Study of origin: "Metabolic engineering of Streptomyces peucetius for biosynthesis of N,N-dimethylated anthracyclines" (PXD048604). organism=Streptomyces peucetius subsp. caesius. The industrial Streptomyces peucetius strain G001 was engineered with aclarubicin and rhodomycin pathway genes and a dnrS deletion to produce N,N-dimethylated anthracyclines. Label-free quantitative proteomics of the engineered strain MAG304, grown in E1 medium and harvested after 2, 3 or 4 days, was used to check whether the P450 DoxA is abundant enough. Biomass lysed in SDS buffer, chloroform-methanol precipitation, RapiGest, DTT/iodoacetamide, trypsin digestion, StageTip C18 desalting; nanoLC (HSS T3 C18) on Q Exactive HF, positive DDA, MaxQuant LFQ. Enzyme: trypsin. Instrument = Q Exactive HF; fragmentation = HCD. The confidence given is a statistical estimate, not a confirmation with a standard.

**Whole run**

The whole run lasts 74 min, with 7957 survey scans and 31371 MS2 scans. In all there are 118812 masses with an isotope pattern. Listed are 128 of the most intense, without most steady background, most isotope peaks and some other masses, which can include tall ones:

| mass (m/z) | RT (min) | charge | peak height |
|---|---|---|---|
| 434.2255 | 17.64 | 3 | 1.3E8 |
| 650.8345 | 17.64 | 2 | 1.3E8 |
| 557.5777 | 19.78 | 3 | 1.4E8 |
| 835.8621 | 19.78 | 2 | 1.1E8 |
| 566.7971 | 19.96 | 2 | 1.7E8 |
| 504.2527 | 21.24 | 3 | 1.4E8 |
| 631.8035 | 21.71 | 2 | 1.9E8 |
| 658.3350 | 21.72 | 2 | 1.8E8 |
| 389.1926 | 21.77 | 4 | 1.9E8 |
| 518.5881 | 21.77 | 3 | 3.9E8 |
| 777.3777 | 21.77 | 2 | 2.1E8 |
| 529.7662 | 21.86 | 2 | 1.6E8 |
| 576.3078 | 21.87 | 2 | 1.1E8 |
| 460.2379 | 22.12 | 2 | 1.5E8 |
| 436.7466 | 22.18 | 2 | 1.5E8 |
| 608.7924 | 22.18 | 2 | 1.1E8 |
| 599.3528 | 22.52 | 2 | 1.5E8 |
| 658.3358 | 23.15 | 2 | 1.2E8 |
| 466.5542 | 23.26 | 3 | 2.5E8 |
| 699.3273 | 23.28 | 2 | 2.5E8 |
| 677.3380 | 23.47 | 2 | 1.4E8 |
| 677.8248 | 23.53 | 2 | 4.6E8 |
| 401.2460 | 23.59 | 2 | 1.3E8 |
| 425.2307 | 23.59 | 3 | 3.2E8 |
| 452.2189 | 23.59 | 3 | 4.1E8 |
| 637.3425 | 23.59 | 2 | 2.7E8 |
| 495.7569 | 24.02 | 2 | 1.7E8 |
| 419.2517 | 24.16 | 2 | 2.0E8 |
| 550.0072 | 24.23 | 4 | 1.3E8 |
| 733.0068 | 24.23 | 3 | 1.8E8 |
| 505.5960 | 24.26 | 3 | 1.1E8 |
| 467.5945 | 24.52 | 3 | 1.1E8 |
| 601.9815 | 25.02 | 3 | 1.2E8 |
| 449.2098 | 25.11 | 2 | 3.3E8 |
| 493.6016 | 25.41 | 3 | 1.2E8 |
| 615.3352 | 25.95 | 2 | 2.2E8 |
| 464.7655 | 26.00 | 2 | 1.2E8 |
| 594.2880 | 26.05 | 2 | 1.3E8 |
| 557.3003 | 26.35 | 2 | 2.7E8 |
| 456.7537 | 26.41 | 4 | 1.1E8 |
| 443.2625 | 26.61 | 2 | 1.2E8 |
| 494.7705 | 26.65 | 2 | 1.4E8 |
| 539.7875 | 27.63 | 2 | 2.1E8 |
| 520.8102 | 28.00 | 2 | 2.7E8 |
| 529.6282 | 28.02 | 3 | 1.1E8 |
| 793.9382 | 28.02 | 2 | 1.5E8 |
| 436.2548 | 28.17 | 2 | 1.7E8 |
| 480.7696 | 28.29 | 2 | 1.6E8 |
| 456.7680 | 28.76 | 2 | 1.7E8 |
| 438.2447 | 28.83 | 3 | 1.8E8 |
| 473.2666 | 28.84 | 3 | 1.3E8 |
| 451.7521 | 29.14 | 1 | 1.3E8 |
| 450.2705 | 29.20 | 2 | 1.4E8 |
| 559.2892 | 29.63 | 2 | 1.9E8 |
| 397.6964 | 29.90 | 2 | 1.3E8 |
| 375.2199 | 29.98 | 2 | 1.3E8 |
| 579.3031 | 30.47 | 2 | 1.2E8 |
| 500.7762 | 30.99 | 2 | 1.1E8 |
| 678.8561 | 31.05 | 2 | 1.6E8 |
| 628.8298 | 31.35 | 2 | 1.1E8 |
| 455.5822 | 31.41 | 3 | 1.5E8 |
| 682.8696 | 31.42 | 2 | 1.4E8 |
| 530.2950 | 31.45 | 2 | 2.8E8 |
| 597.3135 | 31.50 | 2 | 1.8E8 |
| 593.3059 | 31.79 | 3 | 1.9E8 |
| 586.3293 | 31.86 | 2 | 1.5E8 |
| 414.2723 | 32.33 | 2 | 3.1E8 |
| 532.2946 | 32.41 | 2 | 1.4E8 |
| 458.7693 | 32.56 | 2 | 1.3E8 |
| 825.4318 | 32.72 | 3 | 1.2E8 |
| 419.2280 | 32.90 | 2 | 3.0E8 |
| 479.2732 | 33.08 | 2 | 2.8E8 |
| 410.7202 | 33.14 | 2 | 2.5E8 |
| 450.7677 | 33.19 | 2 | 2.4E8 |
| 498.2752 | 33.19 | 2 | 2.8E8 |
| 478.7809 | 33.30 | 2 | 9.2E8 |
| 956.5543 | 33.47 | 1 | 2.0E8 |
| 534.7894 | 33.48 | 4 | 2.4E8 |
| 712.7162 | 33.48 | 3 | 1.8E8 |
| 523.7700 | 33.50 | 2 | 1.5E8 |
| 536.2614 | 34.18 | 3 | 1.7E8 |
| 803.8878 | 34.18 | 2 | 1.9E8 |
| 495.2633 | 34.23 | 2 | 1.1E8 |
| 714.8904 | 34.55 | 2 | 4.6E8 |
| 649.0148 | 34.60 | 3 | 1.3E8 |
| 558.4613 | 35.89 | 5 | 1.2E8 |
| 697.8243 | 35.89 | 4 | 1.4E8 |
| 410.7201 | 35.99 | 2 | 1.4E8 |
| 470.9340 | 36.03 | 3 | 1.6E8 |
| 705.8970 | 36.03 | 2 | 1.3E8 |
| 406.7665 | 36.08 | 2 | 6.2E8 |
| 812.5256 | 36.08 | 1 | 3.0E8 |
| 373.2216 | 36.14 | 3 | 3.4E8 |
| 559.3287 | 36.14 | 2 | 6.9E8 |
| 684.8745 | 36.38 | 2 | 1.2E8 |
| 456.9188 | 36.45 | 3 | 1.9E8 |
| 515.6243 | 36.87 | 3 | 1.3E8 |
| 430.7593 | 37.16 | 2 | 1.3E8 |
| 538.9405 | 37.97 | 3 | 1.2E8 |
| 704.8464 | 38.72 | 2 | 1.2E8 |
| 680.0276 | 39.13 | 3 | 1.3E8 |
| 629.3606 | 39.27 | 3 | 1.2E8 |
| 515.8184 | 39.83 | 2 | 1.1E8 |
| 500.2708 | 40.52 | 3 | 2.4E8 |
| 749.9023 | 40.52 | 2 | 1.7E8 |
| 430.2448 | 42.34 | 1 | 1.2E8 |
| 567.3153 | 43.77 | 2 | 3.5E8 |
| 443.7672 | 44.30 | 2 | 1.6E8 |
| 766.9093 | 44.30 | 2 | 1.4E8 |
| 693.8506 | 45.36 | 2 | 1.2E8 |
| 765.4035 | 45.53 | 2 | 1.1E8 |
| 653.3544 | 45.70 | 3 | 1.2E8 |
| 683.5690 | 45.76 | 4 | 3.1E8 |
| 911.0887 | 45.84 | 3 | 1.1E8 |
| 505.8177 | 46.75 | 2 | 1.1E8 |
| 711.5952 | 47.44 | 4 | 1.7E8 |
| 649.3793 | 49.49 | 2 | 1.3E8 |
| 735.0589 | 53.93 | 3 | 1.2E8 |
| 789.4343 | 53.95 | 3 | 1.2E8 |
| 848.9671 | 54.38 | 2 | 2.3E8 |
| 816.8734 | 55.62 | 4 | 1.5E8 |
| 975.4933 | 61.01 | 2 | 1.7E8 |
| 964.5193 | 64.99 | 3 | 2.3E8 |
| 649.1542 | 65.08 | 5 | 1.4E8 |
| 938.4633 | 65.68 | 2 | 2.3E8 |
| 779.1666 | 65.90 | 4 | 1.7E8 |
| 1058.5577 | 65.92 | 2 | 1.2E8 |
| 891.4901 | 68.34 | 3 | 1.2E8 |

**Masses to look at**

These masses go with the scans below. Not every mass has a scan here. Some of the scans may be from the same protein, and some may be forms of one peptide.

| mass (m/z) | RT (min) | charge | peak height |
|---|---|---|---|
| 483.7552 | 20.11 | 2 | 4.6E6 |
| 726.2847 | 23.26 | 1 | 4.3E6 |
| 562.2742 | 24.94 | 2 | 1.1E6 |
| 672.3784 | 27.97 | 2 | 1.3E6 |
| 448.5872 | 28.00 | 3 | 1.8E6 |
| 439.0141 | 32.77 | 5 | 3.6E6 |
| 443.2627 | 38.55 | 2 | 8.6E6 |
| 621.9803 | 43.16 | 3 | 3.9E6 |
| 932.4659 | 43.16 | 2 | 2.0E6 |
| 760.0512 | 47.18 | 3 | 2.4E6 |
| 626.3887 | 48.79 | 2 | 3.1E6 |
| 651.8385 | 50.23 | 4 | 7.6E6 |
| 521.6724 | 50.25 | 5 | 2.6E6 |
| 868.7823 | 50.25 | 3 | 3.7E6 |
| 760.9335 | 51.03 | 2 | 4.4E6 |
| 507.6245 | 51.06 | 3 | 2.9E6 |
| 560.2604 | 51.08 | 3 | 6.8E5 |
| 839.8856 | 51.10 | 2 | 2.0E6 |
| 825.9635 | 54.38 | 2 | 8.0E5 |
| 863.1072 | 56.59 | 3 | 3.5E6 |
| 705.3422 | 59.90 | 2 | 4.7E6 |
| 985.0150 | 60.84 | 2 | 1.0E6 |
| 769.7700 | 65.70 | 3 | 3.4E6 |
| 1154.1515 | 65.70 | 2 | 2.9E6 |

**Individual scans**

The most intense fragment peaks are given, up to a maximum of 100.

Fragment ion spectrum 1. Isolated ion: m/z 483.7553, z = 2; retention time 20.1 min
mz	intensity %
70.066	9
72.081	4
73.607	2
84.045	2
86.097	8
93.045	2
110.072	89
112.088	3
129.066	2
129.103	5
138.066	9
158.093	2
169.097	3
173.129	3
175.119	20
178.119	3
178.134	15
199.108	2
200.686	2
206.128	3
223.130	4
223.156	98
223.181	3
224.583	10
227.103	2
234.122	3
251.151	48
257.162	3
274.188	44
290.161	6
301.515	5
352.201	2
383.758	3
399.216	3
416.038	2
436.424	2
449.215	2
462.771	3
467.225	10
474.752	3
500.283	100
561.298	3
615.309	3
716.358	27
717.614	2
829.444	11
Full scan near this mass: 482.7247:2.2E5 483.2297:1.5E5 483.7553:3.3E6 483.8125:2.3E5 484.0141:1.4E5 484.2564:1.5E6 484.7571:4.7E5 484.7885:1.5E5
Peaks accounted for:
- 70.066: imm. P
- 72.081: imm. V
- 84.045: imm. E-H2O
- 86.097: imm. L/I
- 110.072: imm. H
- 112.088: imm. R-NH3
- 158.093: y1-NH3
- 175.119: y1
- 199.108: PE-CO internal
- 223.156: a2
- 227.103: PE internal
- 251.151: b2
- 257.162: y2-NH3
- 274.188: y2
- 352.201: b3
- 449.215: b4-H2O
- 467.225: b4
- 474.752: prec-H2O++
- 500.283: y4
- 615.309: y5
- 716.358: y6
- 829.444: y7
Match: HITDPEVR, probability 99%

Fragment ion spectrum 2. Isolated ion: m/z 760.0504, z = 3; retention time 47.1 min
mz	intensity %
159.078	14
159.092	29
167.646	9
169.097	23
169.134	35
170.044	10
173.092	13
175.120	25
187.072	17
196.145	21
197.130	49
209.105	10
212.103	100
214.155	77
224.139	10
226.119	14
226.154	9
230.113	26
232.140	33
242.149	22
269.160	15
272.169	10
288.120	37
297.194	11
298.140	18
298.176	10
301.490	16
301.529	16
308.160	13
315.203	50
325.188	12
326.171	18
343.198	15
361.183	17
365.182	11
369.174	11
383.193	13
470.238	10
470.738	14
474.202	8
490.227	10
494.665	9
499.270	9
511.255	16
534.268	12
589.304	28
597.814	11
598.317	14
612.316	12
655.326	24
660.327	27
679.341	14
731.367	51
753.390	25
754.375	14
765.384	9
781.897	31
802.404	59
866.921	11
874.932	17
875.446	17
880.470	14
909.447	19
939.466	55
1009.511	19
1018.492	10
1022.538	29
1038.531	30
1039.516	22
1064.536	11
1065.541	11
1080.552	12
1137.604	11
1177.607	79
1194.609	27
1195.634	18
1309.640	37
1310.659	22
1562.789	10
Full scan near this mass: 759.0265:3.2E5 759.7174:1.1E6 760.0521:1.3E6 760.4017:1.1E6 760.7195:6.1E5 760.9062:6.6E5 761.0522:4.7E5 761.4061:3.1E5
Peaks accounted for:
- 159.078: TG internal
- 159.092: imm. W
- 169.134: PV-CO internal
- 175.120: y1
- 187.072: GE internal
- 197.130: PV internal
- 209.105: HA internal
- 214.155: a2
- 224.139: b2-H2O
- 232.140: y2
- 242.149: b2
- 288.120: TGE internal
- 315.203: a3
- 325.188: b3-H2O
- 326.171: b3-NH3
- 343.198: b3
- 361.183: y3
- 369.174: GPVN(+0.98) internal
- 383.193: b4-NH3
- 470.238: y9++
- 470.738: y9++ isotope
- 490.227: y4
- 511.255: b5-H2O
- 589.304: y12-NH3++
- 597.814: y12++
- 598.317: y12++ isotope
- 655.326: y13++
- 660.327: y6
- 731.367: y7
- 753.390: y15++
- 765.384: b15-NH3++
- 781.897: y16++
- 802.404: y8
- 874.932: y17++
- 939.466: y9
- 1018.492: y20++
- 1038.531: y10
- 1137.604: y11
- 1177.607: y12-NH3
- 1194.609: y12
- 1309.640: y13
- 1562.789: y16
Match: QITGEWGPVN(+0.98)GVVHAAGIEEGR with an M+1 precursor, probability 90%

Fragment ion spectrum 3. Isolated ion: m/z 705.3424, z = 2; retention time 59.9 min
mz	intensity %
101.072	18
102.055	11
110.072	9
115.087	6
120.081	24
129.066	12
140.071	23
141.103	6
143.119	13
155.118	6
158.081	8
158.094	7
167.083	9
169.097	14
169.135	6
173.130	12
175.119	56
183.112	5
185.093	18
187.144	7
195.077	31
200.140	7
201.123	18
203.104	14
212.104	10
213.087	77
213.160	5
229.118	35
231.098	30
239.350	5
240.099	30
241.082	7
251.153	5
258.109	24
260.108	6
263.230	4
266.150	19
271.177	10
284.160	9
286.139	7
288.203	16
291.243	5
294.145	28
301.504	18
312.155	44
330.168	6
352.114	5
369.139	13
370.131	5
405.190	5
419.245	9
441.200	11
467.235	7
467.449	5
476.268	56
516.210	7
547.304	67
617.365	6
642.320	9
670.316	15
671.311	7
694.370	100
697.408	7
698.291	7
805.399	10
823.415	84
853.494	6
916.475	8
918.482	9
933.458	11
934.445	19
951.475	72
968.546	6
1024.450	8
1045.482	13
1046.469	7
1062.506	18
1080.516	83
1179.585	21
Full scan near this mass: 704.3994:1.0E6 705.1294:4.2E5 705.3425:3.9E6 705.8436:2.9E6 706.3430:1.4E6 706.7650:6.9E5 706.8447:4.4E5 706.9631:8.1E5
Peaks accounted for:
- 101.072: imm. Q
- 102.055: a1
- 120.081: imm. F
- 129.066: AG internal
- 158.094: y1-NH3
- 173.130: TV-CO internal
- 175.119: y1
- 183.112: TV-H2O internal
- 201.123: TV internal
- 203.104: a2
- 213.087: b2-H2O
- 229.118: VE internal
- 231.098: b2
- 240.099: EQ-H2O internal
- 258.109: EQ internal
- 260.108: AGM internal
- 271.177: y2-NH3
- 288.203: y2
- 312.155: b3-H2O
- 330.168: b3
- 419.245: y3
- 441.200: b4-H2O
- 467.235: y8-H2O++
- 476.268: y4
- 547.304: y5
- 694.370: y6
- 805.399: y7-H2O
- 823.415: y7
- 933.458: y8-H2O
- 934.445: y8-NH3
- 951.475: y8
- 1062.506: y9-H2O
- 1080.516: y9
- 1179.585: y10
Match: ETVEQEFAGMLR, probability 99%
Protein: Aspartate--tRNA ligase (aspS, A0ABY6I8N6)

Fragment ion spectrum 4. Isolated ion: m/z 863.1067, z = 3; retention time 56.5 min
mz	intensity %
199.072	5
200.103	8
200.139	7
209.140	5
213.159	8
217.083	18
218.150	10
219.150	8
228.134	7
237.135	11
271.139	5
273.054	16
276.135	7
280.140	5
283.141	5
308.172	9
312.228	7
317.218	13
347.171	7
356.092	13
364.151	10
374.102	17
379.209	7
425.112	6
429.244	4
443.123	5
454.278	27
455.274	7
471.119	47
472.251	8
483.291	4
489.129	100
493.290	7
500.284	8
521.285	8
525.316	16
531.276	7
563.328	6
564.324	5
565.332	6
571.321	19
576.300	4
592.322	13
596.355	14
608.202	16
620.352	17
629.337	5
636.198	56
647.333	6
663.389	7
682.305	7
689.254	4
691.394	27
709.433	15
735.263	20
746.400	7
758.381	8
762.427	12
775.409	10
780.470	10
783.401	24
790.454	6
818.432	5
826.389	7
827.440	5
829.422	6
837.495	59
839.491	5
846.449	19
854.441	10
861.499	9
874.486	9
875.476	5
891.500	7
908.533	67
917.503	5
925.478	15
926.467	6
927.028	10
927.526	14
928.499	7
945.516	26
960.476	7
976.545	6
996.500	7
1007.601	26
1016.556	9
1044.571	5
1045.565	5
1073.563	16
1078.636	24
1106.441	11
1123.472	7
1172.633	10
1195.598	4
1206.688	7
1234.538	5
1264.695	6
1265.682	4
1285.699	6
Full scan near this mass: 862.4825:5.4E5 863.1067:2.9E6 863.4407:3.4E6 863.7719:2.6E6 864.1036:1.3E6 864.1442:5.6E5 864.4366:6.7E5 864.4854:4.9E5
Peaks accounted for:
- 199.072: TD-H2O internal
- 200.103: QA internal
- 200.139: y2-H2O
- 209.140: HV-CO internal
- 217.083: TD internal
- 218.150: y2
- 228.134: VAG internal
- 237.135: HV internal
- 273.054: b2
- 276.135: FQ internal
- 280.140: AAH internal
- 308.172: AHV internal
- 317.218: y3
- 347.171: FQA internal
- 356.092: b3-H2O
- 364.151: TDF internal
- 374.102: b3
- 379.209: AAHV internal
- 429.244: KGDK internal
- 454.278: y4
- 471.119: b4-H2O
- 489.129: b4
- 525.316: y5
- 596.355: y6
- 608.202: a5
- 636.198: b5
- 682.305: b12-H2O++
- 709.433: y7
- 735.263: b6
- 780.470: y8
- 837.495: y9
- 891.500: y18++
- 908.533: y10
- 927.028: y19++
- 927.526: y19++ isotope
- 976.545: y20++
- 1007.601: y11
- 1078.636: y12
- 1106.441: b10
- 1206.688: y13
- 1234.538: b11
Match: C(+39.99)ETDFVAKGDKFQAVAGALAAHVAK, probability 75%; something else, probability 25%

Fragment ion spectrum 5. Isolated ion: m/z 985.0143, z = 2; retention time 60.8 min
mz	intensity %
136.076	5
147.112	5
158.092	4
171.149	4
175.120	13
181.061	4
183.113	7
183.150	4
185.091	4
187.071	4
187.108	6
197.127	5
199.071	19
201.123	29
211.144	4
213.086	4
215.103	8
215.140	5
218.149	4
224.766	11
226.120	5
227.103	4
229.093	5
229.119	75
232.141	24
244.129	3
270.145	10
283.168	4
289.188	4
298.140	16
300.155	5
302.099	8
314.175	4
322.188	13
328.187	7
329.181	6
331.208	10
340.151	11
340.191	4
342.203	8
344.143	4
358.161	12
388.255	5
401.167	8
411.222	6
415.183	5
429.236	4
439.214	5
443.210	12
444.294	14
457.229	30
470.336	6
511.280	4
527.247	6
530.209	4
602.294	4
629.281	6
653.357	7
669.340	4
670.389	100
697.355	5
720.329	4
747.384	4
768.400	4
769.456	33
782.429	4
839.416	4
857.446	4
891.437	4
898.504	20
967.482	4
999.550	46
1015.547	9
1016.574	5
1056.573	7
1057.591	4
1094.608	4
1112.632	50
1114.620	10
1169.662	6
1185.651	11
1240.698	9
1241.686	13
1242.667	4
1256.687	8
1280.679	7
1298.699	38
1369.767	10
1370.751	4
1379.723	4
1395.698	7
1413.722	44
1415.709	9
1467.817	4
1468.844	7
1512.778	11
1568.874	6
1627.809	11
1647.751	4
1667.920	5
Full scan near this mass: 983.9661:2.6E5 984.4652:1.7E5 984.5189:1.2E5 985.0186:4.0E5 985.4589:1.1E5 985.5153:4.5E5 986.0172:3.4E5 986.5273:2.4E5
Peaks accounted for:
- 158.092: y1-NH3
- 175.120: y1
- 187.071: GE internal
- 187.108: DV-CO internal
- 197.127: VP internal
- 201.123: a2
- 215.103: DV internal
- 215.140: LT internal
- 227.103: PE internal
- 229.119: b2
- 232.141: y2
- 300.155: GEL internal
- 302.099: DGE internal
- 328.187: LDV internal
- 331.208: y3
- 340.151: ELD-H2O internal
- 342.203: b3
- 358.161: ELD internal
- 401.167: VDGE internal
- 415.183: DGEL internal
- 429.236: a4
- 439.214: b4-H2O
- 444.294: y4
- 457.229: b4
- 653.357: y6-NH3
- 670.389: y6
- 769.456: y7
- 898.504: y8
- 999.550: y9
- 1094.608: y10-H2O
- 1112.632: y10
- 1241.686: y11
- 1280.679: y12-H2O
- 1298.699: y12
- 1395.698: y13-H2O
- 1413.722: y13
- 1512.778: y14
- 1627.809: y15
Match: VELDVDGELTEVPELVGR, probability 99%

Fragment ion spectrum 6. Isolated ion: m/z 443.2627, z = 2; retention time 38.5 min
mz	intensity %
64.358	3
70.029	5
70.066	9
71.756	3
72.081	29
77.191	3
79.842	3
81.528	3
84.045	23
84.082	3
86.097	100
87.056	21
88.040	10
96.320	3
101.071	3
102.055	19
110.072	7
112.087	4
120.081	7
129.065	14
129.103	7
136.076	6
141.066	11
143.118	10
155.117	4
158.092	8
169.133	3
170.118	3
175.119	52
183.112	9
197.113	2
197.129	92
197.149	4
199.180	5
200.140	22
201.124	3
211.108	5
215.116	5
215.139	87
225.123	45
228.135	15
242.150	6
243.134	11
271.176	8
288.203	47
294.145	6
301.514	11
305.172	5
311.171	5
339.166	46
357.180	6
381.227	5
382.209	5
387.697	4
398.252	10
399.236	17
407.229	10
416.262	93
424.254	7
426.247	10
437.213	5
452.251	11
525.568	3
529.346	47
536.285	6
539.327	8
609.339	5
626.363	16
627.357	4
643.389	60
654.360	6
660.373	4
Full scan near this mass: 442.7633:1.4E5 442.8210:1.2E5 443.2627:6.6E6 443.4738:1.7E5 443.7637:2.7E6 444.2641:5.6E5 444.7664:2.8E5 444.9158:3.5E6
Peaks accounted for:
- 84.045: imm. E-H2O
- 86.097: imm. L/I
- 87.056: imm. N
- 101.071: imm. Q
- 102.055: a1
- 112.087: imm. R-NH3
- 158.092: y1-NH3
- 175.119: y1
- 200.140: LN-CO internal
- 215.139: a2
- 225.123: b2-H2O
- 228.135: LN internal
- 242.150: LQ internal
- 243.134: b2
- 271.176: y2-NH3
- 288.203: y2
- 339.166: b3-H2O
- 357.180: b3
- 398.252: y3-H2O
- 399.236: y3-NH3
- 416.262: y3
- 452.251: b4-H2O
- 529.346: y4
- 626.363: y5-NH3
- 643.389: y5
Match: ELNLQLR, probability 50%; ELNIQLR, probability 50%
The I/L forms fit the peaks equally well.
Protein: Aspartate--tRNA ligase (aspS, A0ABY6I8N6)

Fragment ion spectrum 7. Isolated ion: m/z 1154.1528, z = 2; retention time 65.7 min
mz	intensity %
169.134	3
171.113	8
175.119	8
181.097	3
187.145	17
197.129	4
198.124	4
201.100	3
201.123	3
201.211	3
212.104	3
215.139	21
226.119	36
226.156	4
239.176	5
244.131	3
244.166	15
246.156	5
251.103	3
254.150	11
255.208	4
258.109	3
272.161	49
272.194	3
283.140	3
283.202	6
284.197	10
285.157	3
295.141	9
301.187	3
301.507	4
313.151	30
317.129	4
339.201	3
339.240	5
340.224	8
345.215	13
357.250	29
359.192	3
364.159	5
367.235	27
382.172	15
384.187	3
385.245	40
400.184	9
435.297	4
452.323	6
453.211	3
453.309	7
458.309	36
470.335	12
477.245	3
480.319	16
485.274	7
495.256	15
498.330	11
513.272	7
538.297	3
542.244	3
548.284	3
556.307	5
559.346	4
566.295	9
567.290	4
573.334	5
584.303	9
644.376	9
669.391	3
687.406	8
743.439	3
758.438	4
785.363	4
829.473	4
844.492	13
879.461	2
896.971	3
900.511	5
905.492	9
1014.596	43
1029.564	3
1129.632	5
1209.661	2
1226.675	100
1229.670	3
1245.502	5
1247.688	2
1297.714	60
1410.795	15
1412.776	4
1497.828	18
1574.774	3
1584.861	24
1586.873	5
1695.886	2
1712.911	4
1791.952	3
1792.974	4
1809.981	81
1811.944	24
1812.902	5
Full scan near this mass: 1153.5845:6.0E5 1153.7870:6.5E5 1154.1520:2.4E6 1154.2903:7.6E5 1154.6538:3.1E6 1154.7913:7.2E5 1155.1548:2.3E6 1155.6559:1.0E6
Peaks accounted for:
- 171.113: LG internal
- 175.119: y1
- 187.145: a2
- 197.129: b2-H2O
- 198.124: PQ-CO internal
- 201.123: SI internal
- 215.139: b2
- 226.119: PQ internal
- 244.166: a3
- 246.156: y2
- 254.150: b3-H2O
- 272.161: b3
- 284.197: LGL internal
- 295.141: PQS-H2O internal
- 313.151: PQS internal
- 339.201: LPQ internal
- 357.250: a4
- 359.192: SSIA internal
- 367.235: b4-H2O
- 385.245: b4
- 400.184: PQSS internal
- 458.309: y4
- 470.335: a5
- 480.319: b5-H2O
- 498.330: b5
- 556.307: y5-NH3
- 573.334: y5
- 584.303: PQSSIA internal
- 644.376: y6
- 743.439: y7
- 844.492: y8
- 896.971: y18-NH3++
- 905.492: y18++
- 1014.596: y10
- 1129.632: y11
- 1226.675: y12
- 1297.714: y13
- 1410.795: y14
- 1497.828: y15
- 1584.861: y16
- 1695.886: y17-NH3
- 1712.911: y17
- 1791.952: y18-H2O
- 1809.981: y18
Match: TLGLLPQSSIAPDGITVADLVAR, probability 99%
Protein: ABC transporter ATP-binding protein (OGH68_07720, A0ABY6I3F8)

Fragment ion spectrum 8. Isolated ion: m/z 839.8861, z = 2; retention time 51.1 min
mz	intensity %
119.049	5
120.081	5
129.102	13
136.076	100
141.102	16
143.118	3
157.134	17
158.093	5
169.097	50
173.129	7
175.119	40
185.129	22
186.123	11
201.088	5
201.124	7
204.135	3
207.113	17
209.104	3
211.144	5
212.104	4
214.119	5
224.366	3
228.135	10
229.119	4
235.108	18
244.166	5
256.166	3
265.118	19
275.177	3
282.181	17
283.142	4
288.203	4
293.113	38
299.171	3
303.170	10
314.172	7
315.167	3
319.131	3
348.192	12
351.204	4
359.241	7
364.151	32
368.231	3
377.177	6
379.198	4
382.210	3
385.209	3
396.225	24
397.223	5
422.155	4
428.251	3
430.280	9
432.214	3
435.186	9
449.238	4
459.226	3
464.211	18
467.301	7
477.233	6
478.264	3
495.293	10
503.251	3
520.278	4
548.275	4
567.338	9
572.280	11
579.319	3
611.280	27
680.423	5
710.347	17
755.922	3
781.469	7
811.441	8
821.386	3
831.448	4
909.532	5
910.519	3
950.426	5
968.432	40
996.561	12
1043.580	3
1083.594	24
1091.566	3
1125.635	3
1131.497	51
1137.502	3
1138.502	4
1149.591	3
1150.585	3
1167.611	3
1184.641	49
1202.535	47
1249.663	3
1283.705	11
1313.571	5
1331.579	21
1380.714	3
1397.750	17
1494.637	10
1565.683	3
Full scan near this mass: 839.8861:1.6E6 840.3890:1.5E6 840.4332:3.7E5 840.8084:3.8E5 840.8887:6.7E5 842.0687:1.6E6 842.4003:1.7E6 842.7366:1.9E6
Peaks accounted for:
- 120.081: imm. F
- 136.076: imm. Y
- 157.134: a2
- 158.093: y1-NH3
- 175.119: y1
- 185.129: b2
- 201.088: EA internal
- 201.124: EV-CO internal
- 207.113: AY-CO internal
- 229.119: EV internal
- 235.108: AY internal
- 265.118: YE-CO internal
- 293.113: YE internal
- 348.192: b3
- 364.151: AYE internal
- 377.177: y3
- 422.155: YEE internal
- 435.186: AYEA internal
- 449.238: a4
- 459.226: b4-H2O
- 464.211: y4
- 477.233: b4
- 520.278: a5
- 548.275: b5
- 611.280: y5
- 710.347: y6
- 821.386: y7-H2O
- 950.426: y8-H2O
- 968.432: y8
- 1131.497: y9
- 1202.535: y10
- 1313.571: y11-H2O
- 1331.579: y11
- 1494.637: y12
- 1565.683: y13
Match: LAYEAYEEVFSSDR, probability 99%

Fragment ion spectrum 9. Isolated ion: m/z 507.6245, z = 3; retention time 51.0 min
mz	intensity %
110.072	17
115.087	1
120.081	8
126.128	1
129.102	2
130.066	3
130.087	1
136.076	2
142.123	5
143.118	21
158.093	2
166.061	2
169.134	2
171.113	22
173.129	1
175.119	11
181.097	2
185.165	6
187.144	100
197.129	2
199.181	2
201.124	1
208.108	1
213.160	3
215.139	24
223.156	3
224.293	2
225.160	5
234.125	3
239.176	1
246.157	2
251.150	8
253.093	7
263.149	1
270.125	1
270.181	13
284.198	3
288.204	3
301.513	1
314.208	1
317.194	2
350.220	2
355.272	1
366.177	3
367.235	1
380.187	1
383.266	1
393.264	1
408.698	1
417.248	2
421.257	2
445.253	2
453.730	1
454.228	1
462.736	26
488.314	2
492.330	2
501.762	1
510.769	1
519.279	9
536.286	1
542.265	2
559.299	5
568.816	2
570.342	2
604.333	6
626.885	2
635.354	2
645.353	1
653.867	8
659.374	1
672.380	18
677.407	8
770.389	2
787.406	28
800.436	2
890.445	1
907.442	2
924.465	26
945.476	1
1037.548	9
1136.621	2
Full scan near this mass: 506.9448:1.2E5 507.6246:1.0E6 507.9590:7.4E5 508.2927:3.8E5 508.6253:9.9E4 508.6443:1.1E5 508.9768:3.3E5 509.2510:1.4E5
Peaks accounted for:
- 110.072: imm. H
- 143.118: VA-CO internal
- 158.093: y1-NH3
- 171.113: VA internal
- 175.119: y1
- 185.165: LV-CO internal
- 187.144: a2
- 197.129: b2-H2O
- 213.160: LV internal
- 215.139: b2
- 223.156: LH-CO internal
- 246.157: y2
- 251.150: LH internal
- 253.093: HD internal
- 270.181: VAV internal
- 284.198: LVA internal
- 314.208: b3
- 317.194: y3
- 350.220: VLH internal
- 366.177: LHD internal
- 367.235: b4-H2O
- 383.266: LVAV internal
- 421.257: AVLH internal
- 445.253: y4
- 453.730: y8-H2O++
- 454.228: y8-NH3++
- 462.736: y8++
- 510.769: y9-NH3++
- 519.279: y9++
- 542.265: y5-NH3
- 559.299: y5
- 568.816: y10++
- 604.333: y11++
- 645.353: y12-NH3++
- 653.867: y12++
- 672.380: y6
- 787.406: y7
- 907.442: y8-NH3
- 924.465: y8
- 1037.548: y9
- 1136.621: y10
Match: TLVAVLHDLNQAAR, probability 99%
Protein: ABC transporter ATP-binding protein (OGH68_07720, A0ABY6I3F8)

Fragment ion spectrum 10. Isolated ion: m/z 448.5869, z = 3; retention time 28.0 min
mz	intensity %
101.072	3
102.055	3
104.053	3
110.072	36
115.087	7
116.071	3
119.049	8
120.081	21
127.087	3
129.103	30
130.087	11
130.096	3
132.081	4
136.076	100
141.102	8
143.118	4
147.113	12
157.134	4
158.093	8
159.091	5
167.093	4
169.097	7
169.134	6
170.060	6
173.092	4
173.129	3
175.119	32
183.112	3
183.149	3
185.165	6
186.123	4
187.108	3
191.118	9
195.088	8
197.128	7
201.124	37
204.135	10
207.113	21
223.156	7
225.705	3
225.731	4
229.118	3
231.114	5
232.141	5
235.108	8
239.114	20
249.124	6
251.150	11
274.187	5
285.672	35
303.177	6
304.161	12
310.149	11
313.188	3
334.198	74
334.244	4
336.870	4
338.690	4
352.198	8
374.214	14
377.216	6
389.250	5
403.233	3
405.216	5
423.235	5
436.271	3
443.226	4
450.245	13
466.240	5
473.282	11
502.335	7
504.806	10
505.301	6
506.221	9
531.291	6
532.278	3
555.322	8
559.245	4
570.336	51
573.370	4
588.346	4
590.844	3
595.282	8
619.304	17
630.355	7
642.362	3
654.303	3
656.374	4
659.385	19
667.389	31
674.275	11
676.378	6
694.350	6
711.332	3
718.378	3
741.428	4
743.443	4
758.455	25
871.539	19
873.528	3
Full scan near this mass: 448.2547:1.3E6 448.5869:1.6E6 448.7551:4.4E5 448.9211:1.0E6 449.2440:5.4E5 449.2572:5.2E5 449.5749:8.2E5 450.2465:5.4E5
Peaks accounted for:
- 110.072: imm. H
- 129.103: y1-H2O
- 130.087: y1-NH3
- 136.076: imm. Y
- 147.113: y1
- 186.123: y2-H2O
- 187.108: y2-NH3
- 204.135: y2
- 207.113: a2
- 235.108: b2
- 285.672: y5-H2O++
- 310.149: ATH internal
- 336.870: y9+++
- 352.198: THL internal
- 423.235: ATHL internal
- 436.271: y8++
- 504.806: y9++
- 555.322: y10++
- 570.336: y5-H2O
- 588.346: y5
- 590.844: y11++
- 642.362: y6-NH3
- 659.385: y6
- 741.428: y7-NH3
- 758.455: y7
- 871.539: y8
Match: YATHLVALRDGK, probability 99%
Protein: ABC transporter ATP-binding protein (OGH68_07720, A0ABY6I3F8)

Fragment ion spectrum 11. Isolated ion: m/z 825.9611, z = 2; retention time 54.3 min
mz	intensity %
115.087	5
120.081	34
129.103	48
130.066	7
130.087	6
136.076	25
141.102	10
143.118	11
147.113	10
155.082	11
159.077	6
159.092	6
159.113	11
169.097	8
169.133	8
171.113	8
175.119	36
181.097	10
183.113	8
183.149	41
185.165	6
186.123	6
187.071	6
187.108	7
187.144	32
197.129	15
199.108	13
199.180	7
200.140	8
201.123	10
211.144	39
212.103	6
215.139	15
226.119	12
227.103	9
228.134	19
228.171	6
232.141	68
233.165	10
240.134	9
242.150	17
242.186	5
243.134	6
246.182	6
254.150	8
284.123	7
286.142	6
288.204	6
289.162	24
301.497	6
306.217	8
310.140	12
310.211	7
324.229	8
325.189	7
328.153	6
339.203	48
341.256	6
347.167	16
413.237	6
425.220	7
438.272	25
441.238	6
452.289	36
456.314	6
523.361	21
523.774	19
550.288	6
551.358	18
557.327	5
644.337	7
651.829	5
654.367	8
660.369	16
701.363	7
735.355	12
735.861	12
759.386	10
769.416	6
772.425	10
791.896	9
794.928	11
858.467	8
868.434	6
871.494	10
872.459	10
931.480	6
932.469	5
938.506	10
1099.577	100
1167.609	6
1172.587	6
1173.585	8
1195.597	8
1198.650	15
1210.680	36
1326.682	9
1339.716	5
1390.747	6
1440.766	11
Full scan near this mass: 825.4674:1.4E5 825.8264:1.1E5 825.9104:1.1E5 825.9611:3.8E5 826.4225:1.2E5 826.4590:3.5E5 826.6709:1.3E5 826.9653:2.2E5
Peaks accounted for:
- 175.119: y1
- 183.149: a2
- 211.144: b2
- 413.237: a4
- 441.238: b4
- 557.327: y10++
- 769.416: y14++
- 772.425: y7
- 871.494: y8
- 1210.680: y11
- 1339.716: y12
- 1440.766: y13
Match: IPTEPELVEQLGVAR, probability 85%; something else, probability 15%
Protein: FadR family transcriptional regulator (OGH68_07875, A0ABY6I5Y1)
Likely co-fragmented peptide: LPIQVPAGVDVTIDGR [z=2] - y2 232.141, b3 324.229, y3 347.167, b4 452.289, b5 551.358, y6 660.369, y9 931.480, y11 1099.577, y12 1198.650

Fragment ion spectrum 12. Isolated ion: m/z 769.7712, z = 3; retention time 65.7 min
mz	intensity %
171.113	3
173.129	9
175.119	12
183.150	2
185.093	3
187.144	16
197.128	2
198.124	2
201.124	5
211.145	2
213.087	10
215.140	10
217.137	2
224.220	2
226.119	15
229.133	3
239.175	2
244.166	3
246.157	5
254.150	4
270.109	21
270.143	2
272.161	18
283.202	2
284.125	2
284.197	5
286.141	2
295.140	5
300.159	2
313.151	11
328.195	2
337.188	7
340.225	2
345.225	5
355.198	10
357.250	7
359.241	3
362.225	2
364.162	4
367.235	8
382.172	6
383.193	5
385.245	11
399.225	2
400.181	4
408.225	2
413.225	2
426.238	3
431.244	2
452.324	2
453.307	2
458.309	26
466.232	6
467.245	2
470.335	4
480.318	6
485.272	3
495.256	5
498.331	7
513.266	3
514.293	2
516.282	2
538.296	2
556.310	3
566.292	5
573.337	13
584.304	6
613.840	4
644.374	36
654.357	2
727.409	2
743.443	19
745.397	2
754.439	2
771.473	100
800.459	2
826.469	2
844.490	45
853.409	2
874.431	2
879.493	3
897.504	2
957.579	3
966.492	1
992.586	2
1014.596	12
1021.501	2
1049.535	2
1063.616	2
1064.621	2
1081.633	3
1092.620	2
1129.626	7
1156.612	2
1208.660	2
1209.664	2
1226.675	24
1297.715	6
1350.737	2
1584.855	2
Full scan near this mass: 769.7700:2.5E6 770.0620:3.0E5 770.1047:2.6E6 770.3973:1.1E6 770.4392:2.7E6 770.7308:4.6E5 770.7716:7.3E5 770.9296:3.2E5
Same neutral mass as scan 7, at another charge and at about the same time. Shared peaks include that scan's y6, y7, y8, y10, y11, y12, y13 and y16.
Peaks accounted for:
- 171.113: LG internal
- 173.129: SI-CO internal
- 175.119: y1
- 183.150: LP-CO internal
- 185.093: PD-CO internal
- 187.144: a2
- 197.128: b2-H2O
- 198.124: PQ-CO internal
- 201.124: SI internal
- 211.145: LP internal
- 213.087: PD internal
- 215.140: b2
- 226.119: PQ internal
- 229.133: y2-NH3
- 244.166: a3
- 246.157: y2
- 254.150: b3-H2O
- 270.109: PDG internal
- 272.161: b3
- 284.125: APD internal
- 284.197: LGL internal
- 286.141: DGI internal
- 295.140: PQS-H2O internal
- 300.159: ADL internal
- 313.151: PQS internal
- 328.195: y3-NH3
- 345.225: y3
- 357.250: a4
- 367.235: b4-H2O
- 383.193: PDGI internal
- 385.245: b4
- 399.225: VADL internal
- 400.181: PQSS internal
- 426.238: LPQS internal
- 458.309: y4
- 470.335: a5
- 480.318: b5-H2O
- 498.331: b5
- 513.266: PQSSI internal
- 556.310: y5-NH3
- 573.337: y5
- 584.304: PQSSIA internal
- 613.840: y12++
- 644.374: y6
- 743.443: y7
- 844.490: y8
- 879.493: b9-H2O
- 897.504: b9
- 957.579: y9
- 992.586: b10-H2O
- 1014.596: y10
- 1063.616: b11-H2O
- 1064.621: b11-H2O isotope
- 1081.633: b11
- 1129.626: y11
- 1208.660: y12-H2O
- 1209.664: y12-H2O isotope
- 1226.675: y12
- 1297.715: y13
- 1350.737: b14
- 1584.855: y16
Match: TLGLLPQSSIAPDGITVADLVAR, probability 99%
Protein: ABC transporter ATP-binding protein (OGH68_07720, A0ABY6I3F8)

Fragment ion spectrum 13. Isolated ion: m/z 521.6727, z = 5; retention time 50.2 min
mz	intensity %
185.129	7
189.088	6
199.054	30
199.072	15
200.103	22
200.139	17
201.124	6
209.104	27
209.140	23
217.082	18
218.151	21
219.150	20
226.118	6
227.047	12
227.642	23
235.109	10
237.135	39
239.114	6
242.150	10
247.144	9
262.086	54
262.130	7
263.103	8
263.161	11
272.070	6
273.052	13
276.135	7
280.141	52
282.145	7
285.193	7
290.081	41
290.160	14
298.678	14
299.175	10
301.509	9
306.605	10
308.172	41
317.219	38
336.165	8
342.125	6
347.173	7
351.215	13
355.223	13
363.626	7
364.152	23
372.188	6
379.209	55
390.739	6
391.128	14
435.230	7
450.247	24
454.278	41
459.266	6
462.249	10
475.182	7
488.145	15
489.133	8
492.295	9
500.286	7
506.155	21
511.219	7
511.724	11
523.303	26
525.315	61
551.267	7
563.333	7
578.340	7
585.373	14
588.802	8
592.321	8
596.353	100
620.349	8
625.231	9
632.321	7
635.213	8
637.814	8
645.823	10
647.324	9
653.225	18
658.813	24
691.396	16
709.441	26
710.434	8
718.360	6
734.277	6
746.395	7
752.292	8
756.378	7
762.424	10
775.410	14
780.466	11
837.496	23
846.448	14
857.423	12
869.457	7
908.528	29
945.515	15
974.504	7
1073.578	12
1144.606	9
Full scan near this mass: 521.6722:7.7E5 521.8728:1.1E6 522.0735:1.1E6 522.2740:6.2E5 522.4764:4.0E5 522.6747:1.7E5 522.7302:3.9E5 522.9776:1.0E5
Peaks accounted for:
- 200.103: AGA internal
- 200.139: y2-H2O
- 201.124: y2-NH3
- 218.151: y2
- 227.642: y4++
- 242.150: AVA internal
- 262.086: a2
- 263.161: y5++
- 272.070: b2-H2O
- 280.141: AAH internal
- 290.081: b2
- 298.678: y6++
- 308.172: AHV internal
- 317.219: y3
- 347.173: FQA internal
- 355.223: y7++
- 364.152: TDF internal
- 372.188: AKGD internal
- 379.209: AAHV internal
- 390.739: y8++
- 391.128: b3
- 454.278: y4
- 488.145: b4-H2O
- 506.155: b4
- 525.315: y5
- 596.353: y6
- 625.231: a5
- 635.213: b5-H2O
- 653.225: b5
- 709.441: y7
- 734.277: b6-H2O
- 752.292: b6
- 837.496: y9
- 908.528: y10
Match: C(+57.02)ETDFVAKGDKFQAVAGALAAHVAK, probability 99%

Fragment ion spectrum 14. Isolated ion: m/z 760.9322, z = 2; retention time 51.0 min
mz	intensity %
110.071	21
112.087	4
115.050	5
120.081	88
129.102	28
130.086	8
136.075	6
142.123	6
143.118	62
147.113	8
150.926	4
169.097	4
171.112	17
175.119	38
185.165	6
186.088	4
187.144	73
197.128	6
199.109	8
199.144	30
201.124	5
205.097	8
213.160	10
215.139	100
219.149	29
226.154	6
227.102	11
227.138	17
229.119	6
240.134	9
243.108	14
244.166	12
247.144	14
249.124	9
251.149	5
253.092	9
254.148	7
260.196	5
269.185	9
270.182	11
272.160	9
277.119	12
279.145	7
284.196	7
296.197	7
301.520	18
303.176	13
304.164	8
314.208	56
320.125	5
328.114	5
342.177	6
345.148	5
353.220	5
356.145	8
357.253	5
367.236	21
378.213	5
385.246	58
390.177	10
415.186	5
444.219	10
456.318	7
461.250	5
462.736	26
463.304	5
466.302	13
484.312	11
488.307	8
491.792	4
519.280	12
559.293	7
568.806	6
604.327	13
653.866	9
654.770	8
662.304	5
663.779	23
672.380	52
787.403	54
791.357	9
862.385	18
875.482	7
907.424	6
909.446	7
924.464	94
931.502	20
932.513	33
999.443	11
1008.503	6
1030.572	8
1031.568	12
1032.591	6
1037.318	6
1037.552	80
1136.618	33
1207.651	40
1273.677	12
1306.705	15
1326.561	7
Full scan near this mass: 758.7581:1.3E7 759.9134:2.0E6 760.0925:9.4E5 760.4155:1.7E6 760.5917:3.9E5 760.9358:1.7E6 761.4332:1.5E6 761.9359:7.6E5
The same neutral mass as scan 9, in a different charge state and at about the same time. Shared peaks include scan 9's y8, y8++, y9, y9++, y10, y10++, y11++ and y12++.
Peaks accounted for:
- 110.071: imm. H
- 112.087: imm. R-NH3
- 143.118: VA-CO internal
- 171.112: VA internal
- 175.119: y1
- 185.165: LV-CO internal
- 187.144: a2
- 197.128: b2-H2O
- 201.124: DL-CO internal
- 213.160: LV internal
- 215.139: b2
- 229.119: DL internal
- 243.108: NQ internal
- 251.149: LH internal
- 253.092: HD internal
- 270.182: VAV internal
- 284.196: LVA internal
- 296.197: b3-H2O
- 314.208: b3
- 367.236: b4-H2O
- 385.246: b4
- 456.318: a5
- 462.736: y8++
- 466.302: b5-H2O
- 484.312: b5
- 519.280: y9++
- 559.293: y5
- 568.806: y10++
- 604.327: y11++
- 653.866: y12++
- 672.380: y6
- 787.403: y7
- 907.424: y8-NH3
- 924.464: y8
- 1037.552: y9
- 1136.618: y10
- 1207.651: y11
- 1306.705: y12
Match: TLVAVLHDLNQAAR, probability 99%
Protein: ABC transporter ATP-binding protein (OGH68_07720, A0ABY6I3F8)

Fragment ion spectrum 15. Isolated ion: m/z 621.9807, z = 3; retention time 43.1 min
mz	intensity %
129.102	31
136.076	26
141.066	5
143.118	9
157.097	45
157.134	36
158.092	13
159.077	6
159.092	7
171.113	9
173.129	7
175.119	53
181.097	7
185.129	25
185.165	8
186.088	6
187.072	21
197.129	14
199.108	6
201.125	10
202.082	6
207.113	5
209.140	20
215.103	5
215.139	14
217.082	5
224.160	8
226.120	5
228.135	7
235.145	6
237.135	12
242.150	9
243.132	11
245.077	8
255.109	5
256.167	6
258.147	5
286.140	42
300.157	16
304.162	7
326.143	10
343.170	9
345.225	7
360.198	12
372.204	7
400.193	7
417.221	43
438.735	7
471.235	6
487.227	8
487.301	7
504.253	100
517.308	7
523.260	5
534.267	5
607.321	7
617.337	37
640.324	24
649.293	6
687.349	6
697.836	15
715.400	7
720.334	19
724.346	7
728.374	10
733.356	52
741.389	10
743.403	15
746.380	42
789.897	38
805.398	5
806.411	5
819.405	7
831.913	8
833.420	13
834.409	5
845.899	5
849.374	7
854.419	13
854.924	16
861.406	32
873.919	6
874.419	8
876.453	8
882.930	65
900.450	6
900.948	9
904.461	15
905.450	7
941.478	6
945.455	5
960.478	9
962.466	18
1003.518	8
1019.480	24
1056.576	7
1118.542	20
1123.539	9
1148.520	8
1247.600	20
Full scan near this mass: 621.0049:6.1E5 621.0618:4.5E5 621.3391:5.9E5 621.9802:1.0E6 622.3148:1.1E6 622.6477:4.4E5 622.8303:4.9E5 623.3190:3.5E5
Peaks accounted for:
- 129.102: a2
- 136.076: imm. Y
- 157.097: b2
- 157.134: LA-CO internal
- 158.092: y1-NH3
- 159.077: GE-CO internal
- 173.129: LS-CO internal
- 175.119: y1
- 185.129: LA internal
- 186.088: GQ internal
- 187.072: GE internal
- 201.125: LS internal
- 202.082: SGG internal
- 215.103: VD internal
- 215.139: EL-CO internal
- 217.082: DE-CO internal
- 243.132: EL internal
- 245.077: DE internal
- 258.147: a3
- 286.140: b3
- 300.157: GEL internal
- 343.170: y3-NH3
- 360.198: y3
- 400.193: y4-NH3
- 417.221: y4
- 487.227: y5-NH3
- 504.253: y5
- 534.267: DRYV internal
- 617.337: y6
- 640.324: y11++
- 697.836: y12++
- 728.374: y7-H2O
- 733.356: y13++
- 741.389: b7
- 746.380: y7
- 789.897: y14++
- 845.899: y15-NH3++
- 854.419: y15++
- 854.924: y15++ isotope
- 861.406: y8
- 873.919: y16-H2O++
- 874.419: y16-NH3++
- 876.453: a8
- 882.930: y16++
- 904.461: b8
- 960.478: y9
- 1003.518: b9
- 1118.542: b10
- 1123.539: y10
- 1247.600: b11
Match: VGELADRYVDELSGGQR, probability 99%
Protein: ABC transporter ATP-binding protein (OGH68_07720, A0ABY6I3F8)

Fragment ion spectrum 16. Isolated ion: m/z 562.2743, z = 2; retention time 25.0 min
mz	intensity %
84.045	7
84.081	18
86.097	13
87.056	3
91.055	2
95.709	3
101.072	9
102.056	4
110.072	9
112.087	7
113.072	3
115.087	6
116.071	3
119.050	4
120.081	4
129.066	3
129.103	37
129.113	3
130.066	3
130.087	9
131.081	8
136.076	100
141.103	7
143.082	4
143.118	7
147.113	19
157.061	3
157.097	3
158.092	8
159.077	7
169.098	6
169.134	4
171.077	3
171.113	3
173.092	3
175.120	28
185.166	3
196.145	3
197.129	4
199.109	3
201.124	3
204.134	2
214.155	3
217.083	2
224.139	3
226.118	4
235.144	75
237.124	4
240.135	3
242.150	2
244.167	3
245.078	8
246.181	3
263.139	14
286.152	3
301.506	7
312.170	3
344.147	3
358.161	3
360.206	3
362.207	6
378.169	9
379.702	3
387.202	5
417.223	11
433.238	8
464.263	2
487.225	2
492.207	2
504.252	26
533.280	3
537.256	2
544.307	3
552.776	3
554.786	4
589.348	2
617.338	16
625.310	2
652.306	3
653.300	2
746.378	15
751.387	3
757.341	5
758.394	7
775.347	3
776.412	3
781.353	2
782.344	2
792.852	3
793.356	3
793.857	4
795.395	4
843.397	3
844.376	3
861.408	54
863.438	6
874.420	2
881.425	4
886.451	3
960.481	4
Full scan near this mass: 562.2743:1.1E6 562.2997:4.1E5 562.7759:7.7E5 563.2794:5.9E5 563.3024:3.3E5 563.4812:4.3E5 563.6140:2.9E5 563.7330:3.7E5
Compared with scan 15, the neutral mass is about 740.39 Da lighter. Recurring here: that scan's y1, y3, y4, y5, y6, y7, y8 and y9. Moved by the same mass: that scan's b9 to 263.139 (b2 here).
Peaks accounted for:
- 84.045: imm. E-H2O
- 86.097: imm. L/I
- 101.072: imm. Q
- 102.056: imm. E
- 112.087: imm. R-NH3
- 129.113: imm. R
- 136.076: imm. Y
- 158.092: y1-NH3
- 175.120: y1
- 201.124: LS internal
- 217.083: DE-CO internal
- 235.144: a2
- 245.078: DE internal
- 263.139: b2
- 286.152: y2-NH3
- 344.147: VDE internal
- 358.161: DEL internal
- 360.206: y3
- 378.169: b3
- 417.223: y4
- 487.225: y5-NH3
- 504.252: y5
- 617.338: y6
- 746.378: y7
- 843.397: y8-H2O
- 844.376: y8-NH3
- 861.408: y8
- 960.481: y9
Match: YVDELSGGQR, probability 99%
Protein: ABC transporter ATP-binding protein (OGH68_07720, A0ABY6I3F8)

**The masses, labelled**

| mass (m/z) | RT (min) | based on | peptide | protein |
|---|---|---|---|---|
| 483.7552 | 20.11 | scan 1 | HITDPEVR | - |
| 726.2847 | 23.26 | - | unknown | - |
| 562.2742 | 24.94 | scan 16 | YVDELSGGQR | ABC transporter ATP-binding protein (A0ABY6I3F8) |
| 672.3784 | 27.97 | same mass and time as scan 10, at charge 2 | YATHLVALRDGK | ABC transporter ATP-binding protein (A0ABY6I3F8) |
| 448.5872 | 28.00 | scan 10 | YATHLVALRDGK | ABC transporter ATP-binding protein (A0ABY6I3F8) |
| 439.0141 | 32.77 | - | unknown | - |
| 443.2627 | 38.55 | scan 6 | ELNLQLR (I or L uncertain) | aspS |
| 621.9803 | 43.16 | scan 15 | VGELADRYVDELSGGQR | ABC transporter ATP-binding protein (A0ABY6I3F8) |
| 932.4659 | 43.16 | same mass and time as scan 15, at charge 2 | VGELADRYVDELSGGQR | ABC transporter ATP-binding protein (A0ABY6I3F8) |
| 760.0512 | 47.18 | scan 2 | QITGEWGPVN(+0.98)GVVHAAGIEEGR with an M+1 precursor | - |
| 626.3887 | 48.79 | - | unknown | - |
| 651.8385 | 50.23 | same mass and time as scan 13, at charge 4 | C(+57.02)ETDFVAKGDKFQAVAGALAAHVAK | - |
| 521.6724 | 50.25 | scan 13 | C(+57.02)ETDFVAKGDKFQAVAGALAAHVAK | - |
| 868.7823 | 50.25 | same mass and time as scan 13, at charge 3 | C(+57.02)ETDFVAKGDKFQAVAGALAAHVAK | - |
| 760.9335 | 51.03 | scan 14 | TLVAVLHDLNQAAR | ABC transporter ATP-binding protein (A0ABY6I3F8) |
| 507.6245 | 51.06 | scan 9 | TLVAVLHDLNQAAR | ABC transporter ATP-binding protein (A0ABY6I3F8) |
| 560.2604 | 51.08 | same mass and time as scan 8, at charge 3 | LAYEAYEEVFSSDR | - |
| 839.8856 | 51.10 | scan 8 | LAYEAYEEVFSSDR | - |
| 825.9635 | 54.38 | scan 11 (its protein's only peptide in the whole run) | IPTEPELVEQLGVAR | FadR family transcriptional regulator (A0ABY6I5Y1) (rests on one peptide) |
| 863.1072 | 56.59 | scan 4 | C(+39.99)ETDFVAKGDKFQAVAGALAAHVAK (uncertain) | - |
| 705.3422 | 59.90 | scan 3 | ETVEQEFAGMLR | aspS |
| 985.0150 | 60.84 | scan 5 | VELDVDGELTEVPELVGR | - |
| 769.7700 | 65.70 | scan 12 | TLGLLPQSSIAPDGITVADLVAR | ABC transporter ATP-binding protein (A0ABY6I3F8) |
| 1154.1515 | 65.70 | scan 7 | TLGLLPQSSIAPDGITVADLVAR | ABC transporter ATP-binding protein (A0ABY6I3F8) |

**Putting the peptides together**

- Scans 3 and 6: 2 peptides of Aspartate--tRNA ligase (aspS, A0ABY6I8N6). These scans cover residues 506-517 and 576-582 of its 590 residues.
- Scans 7, 9, 10, 12, 14, 15 and 16: 5 peptides of ABC transporter ATP-binding protein (OGH68_07720, A0ABY6I3F8). These scans cover residues 82-104, 133-149 and 196-221 of its 272 residues.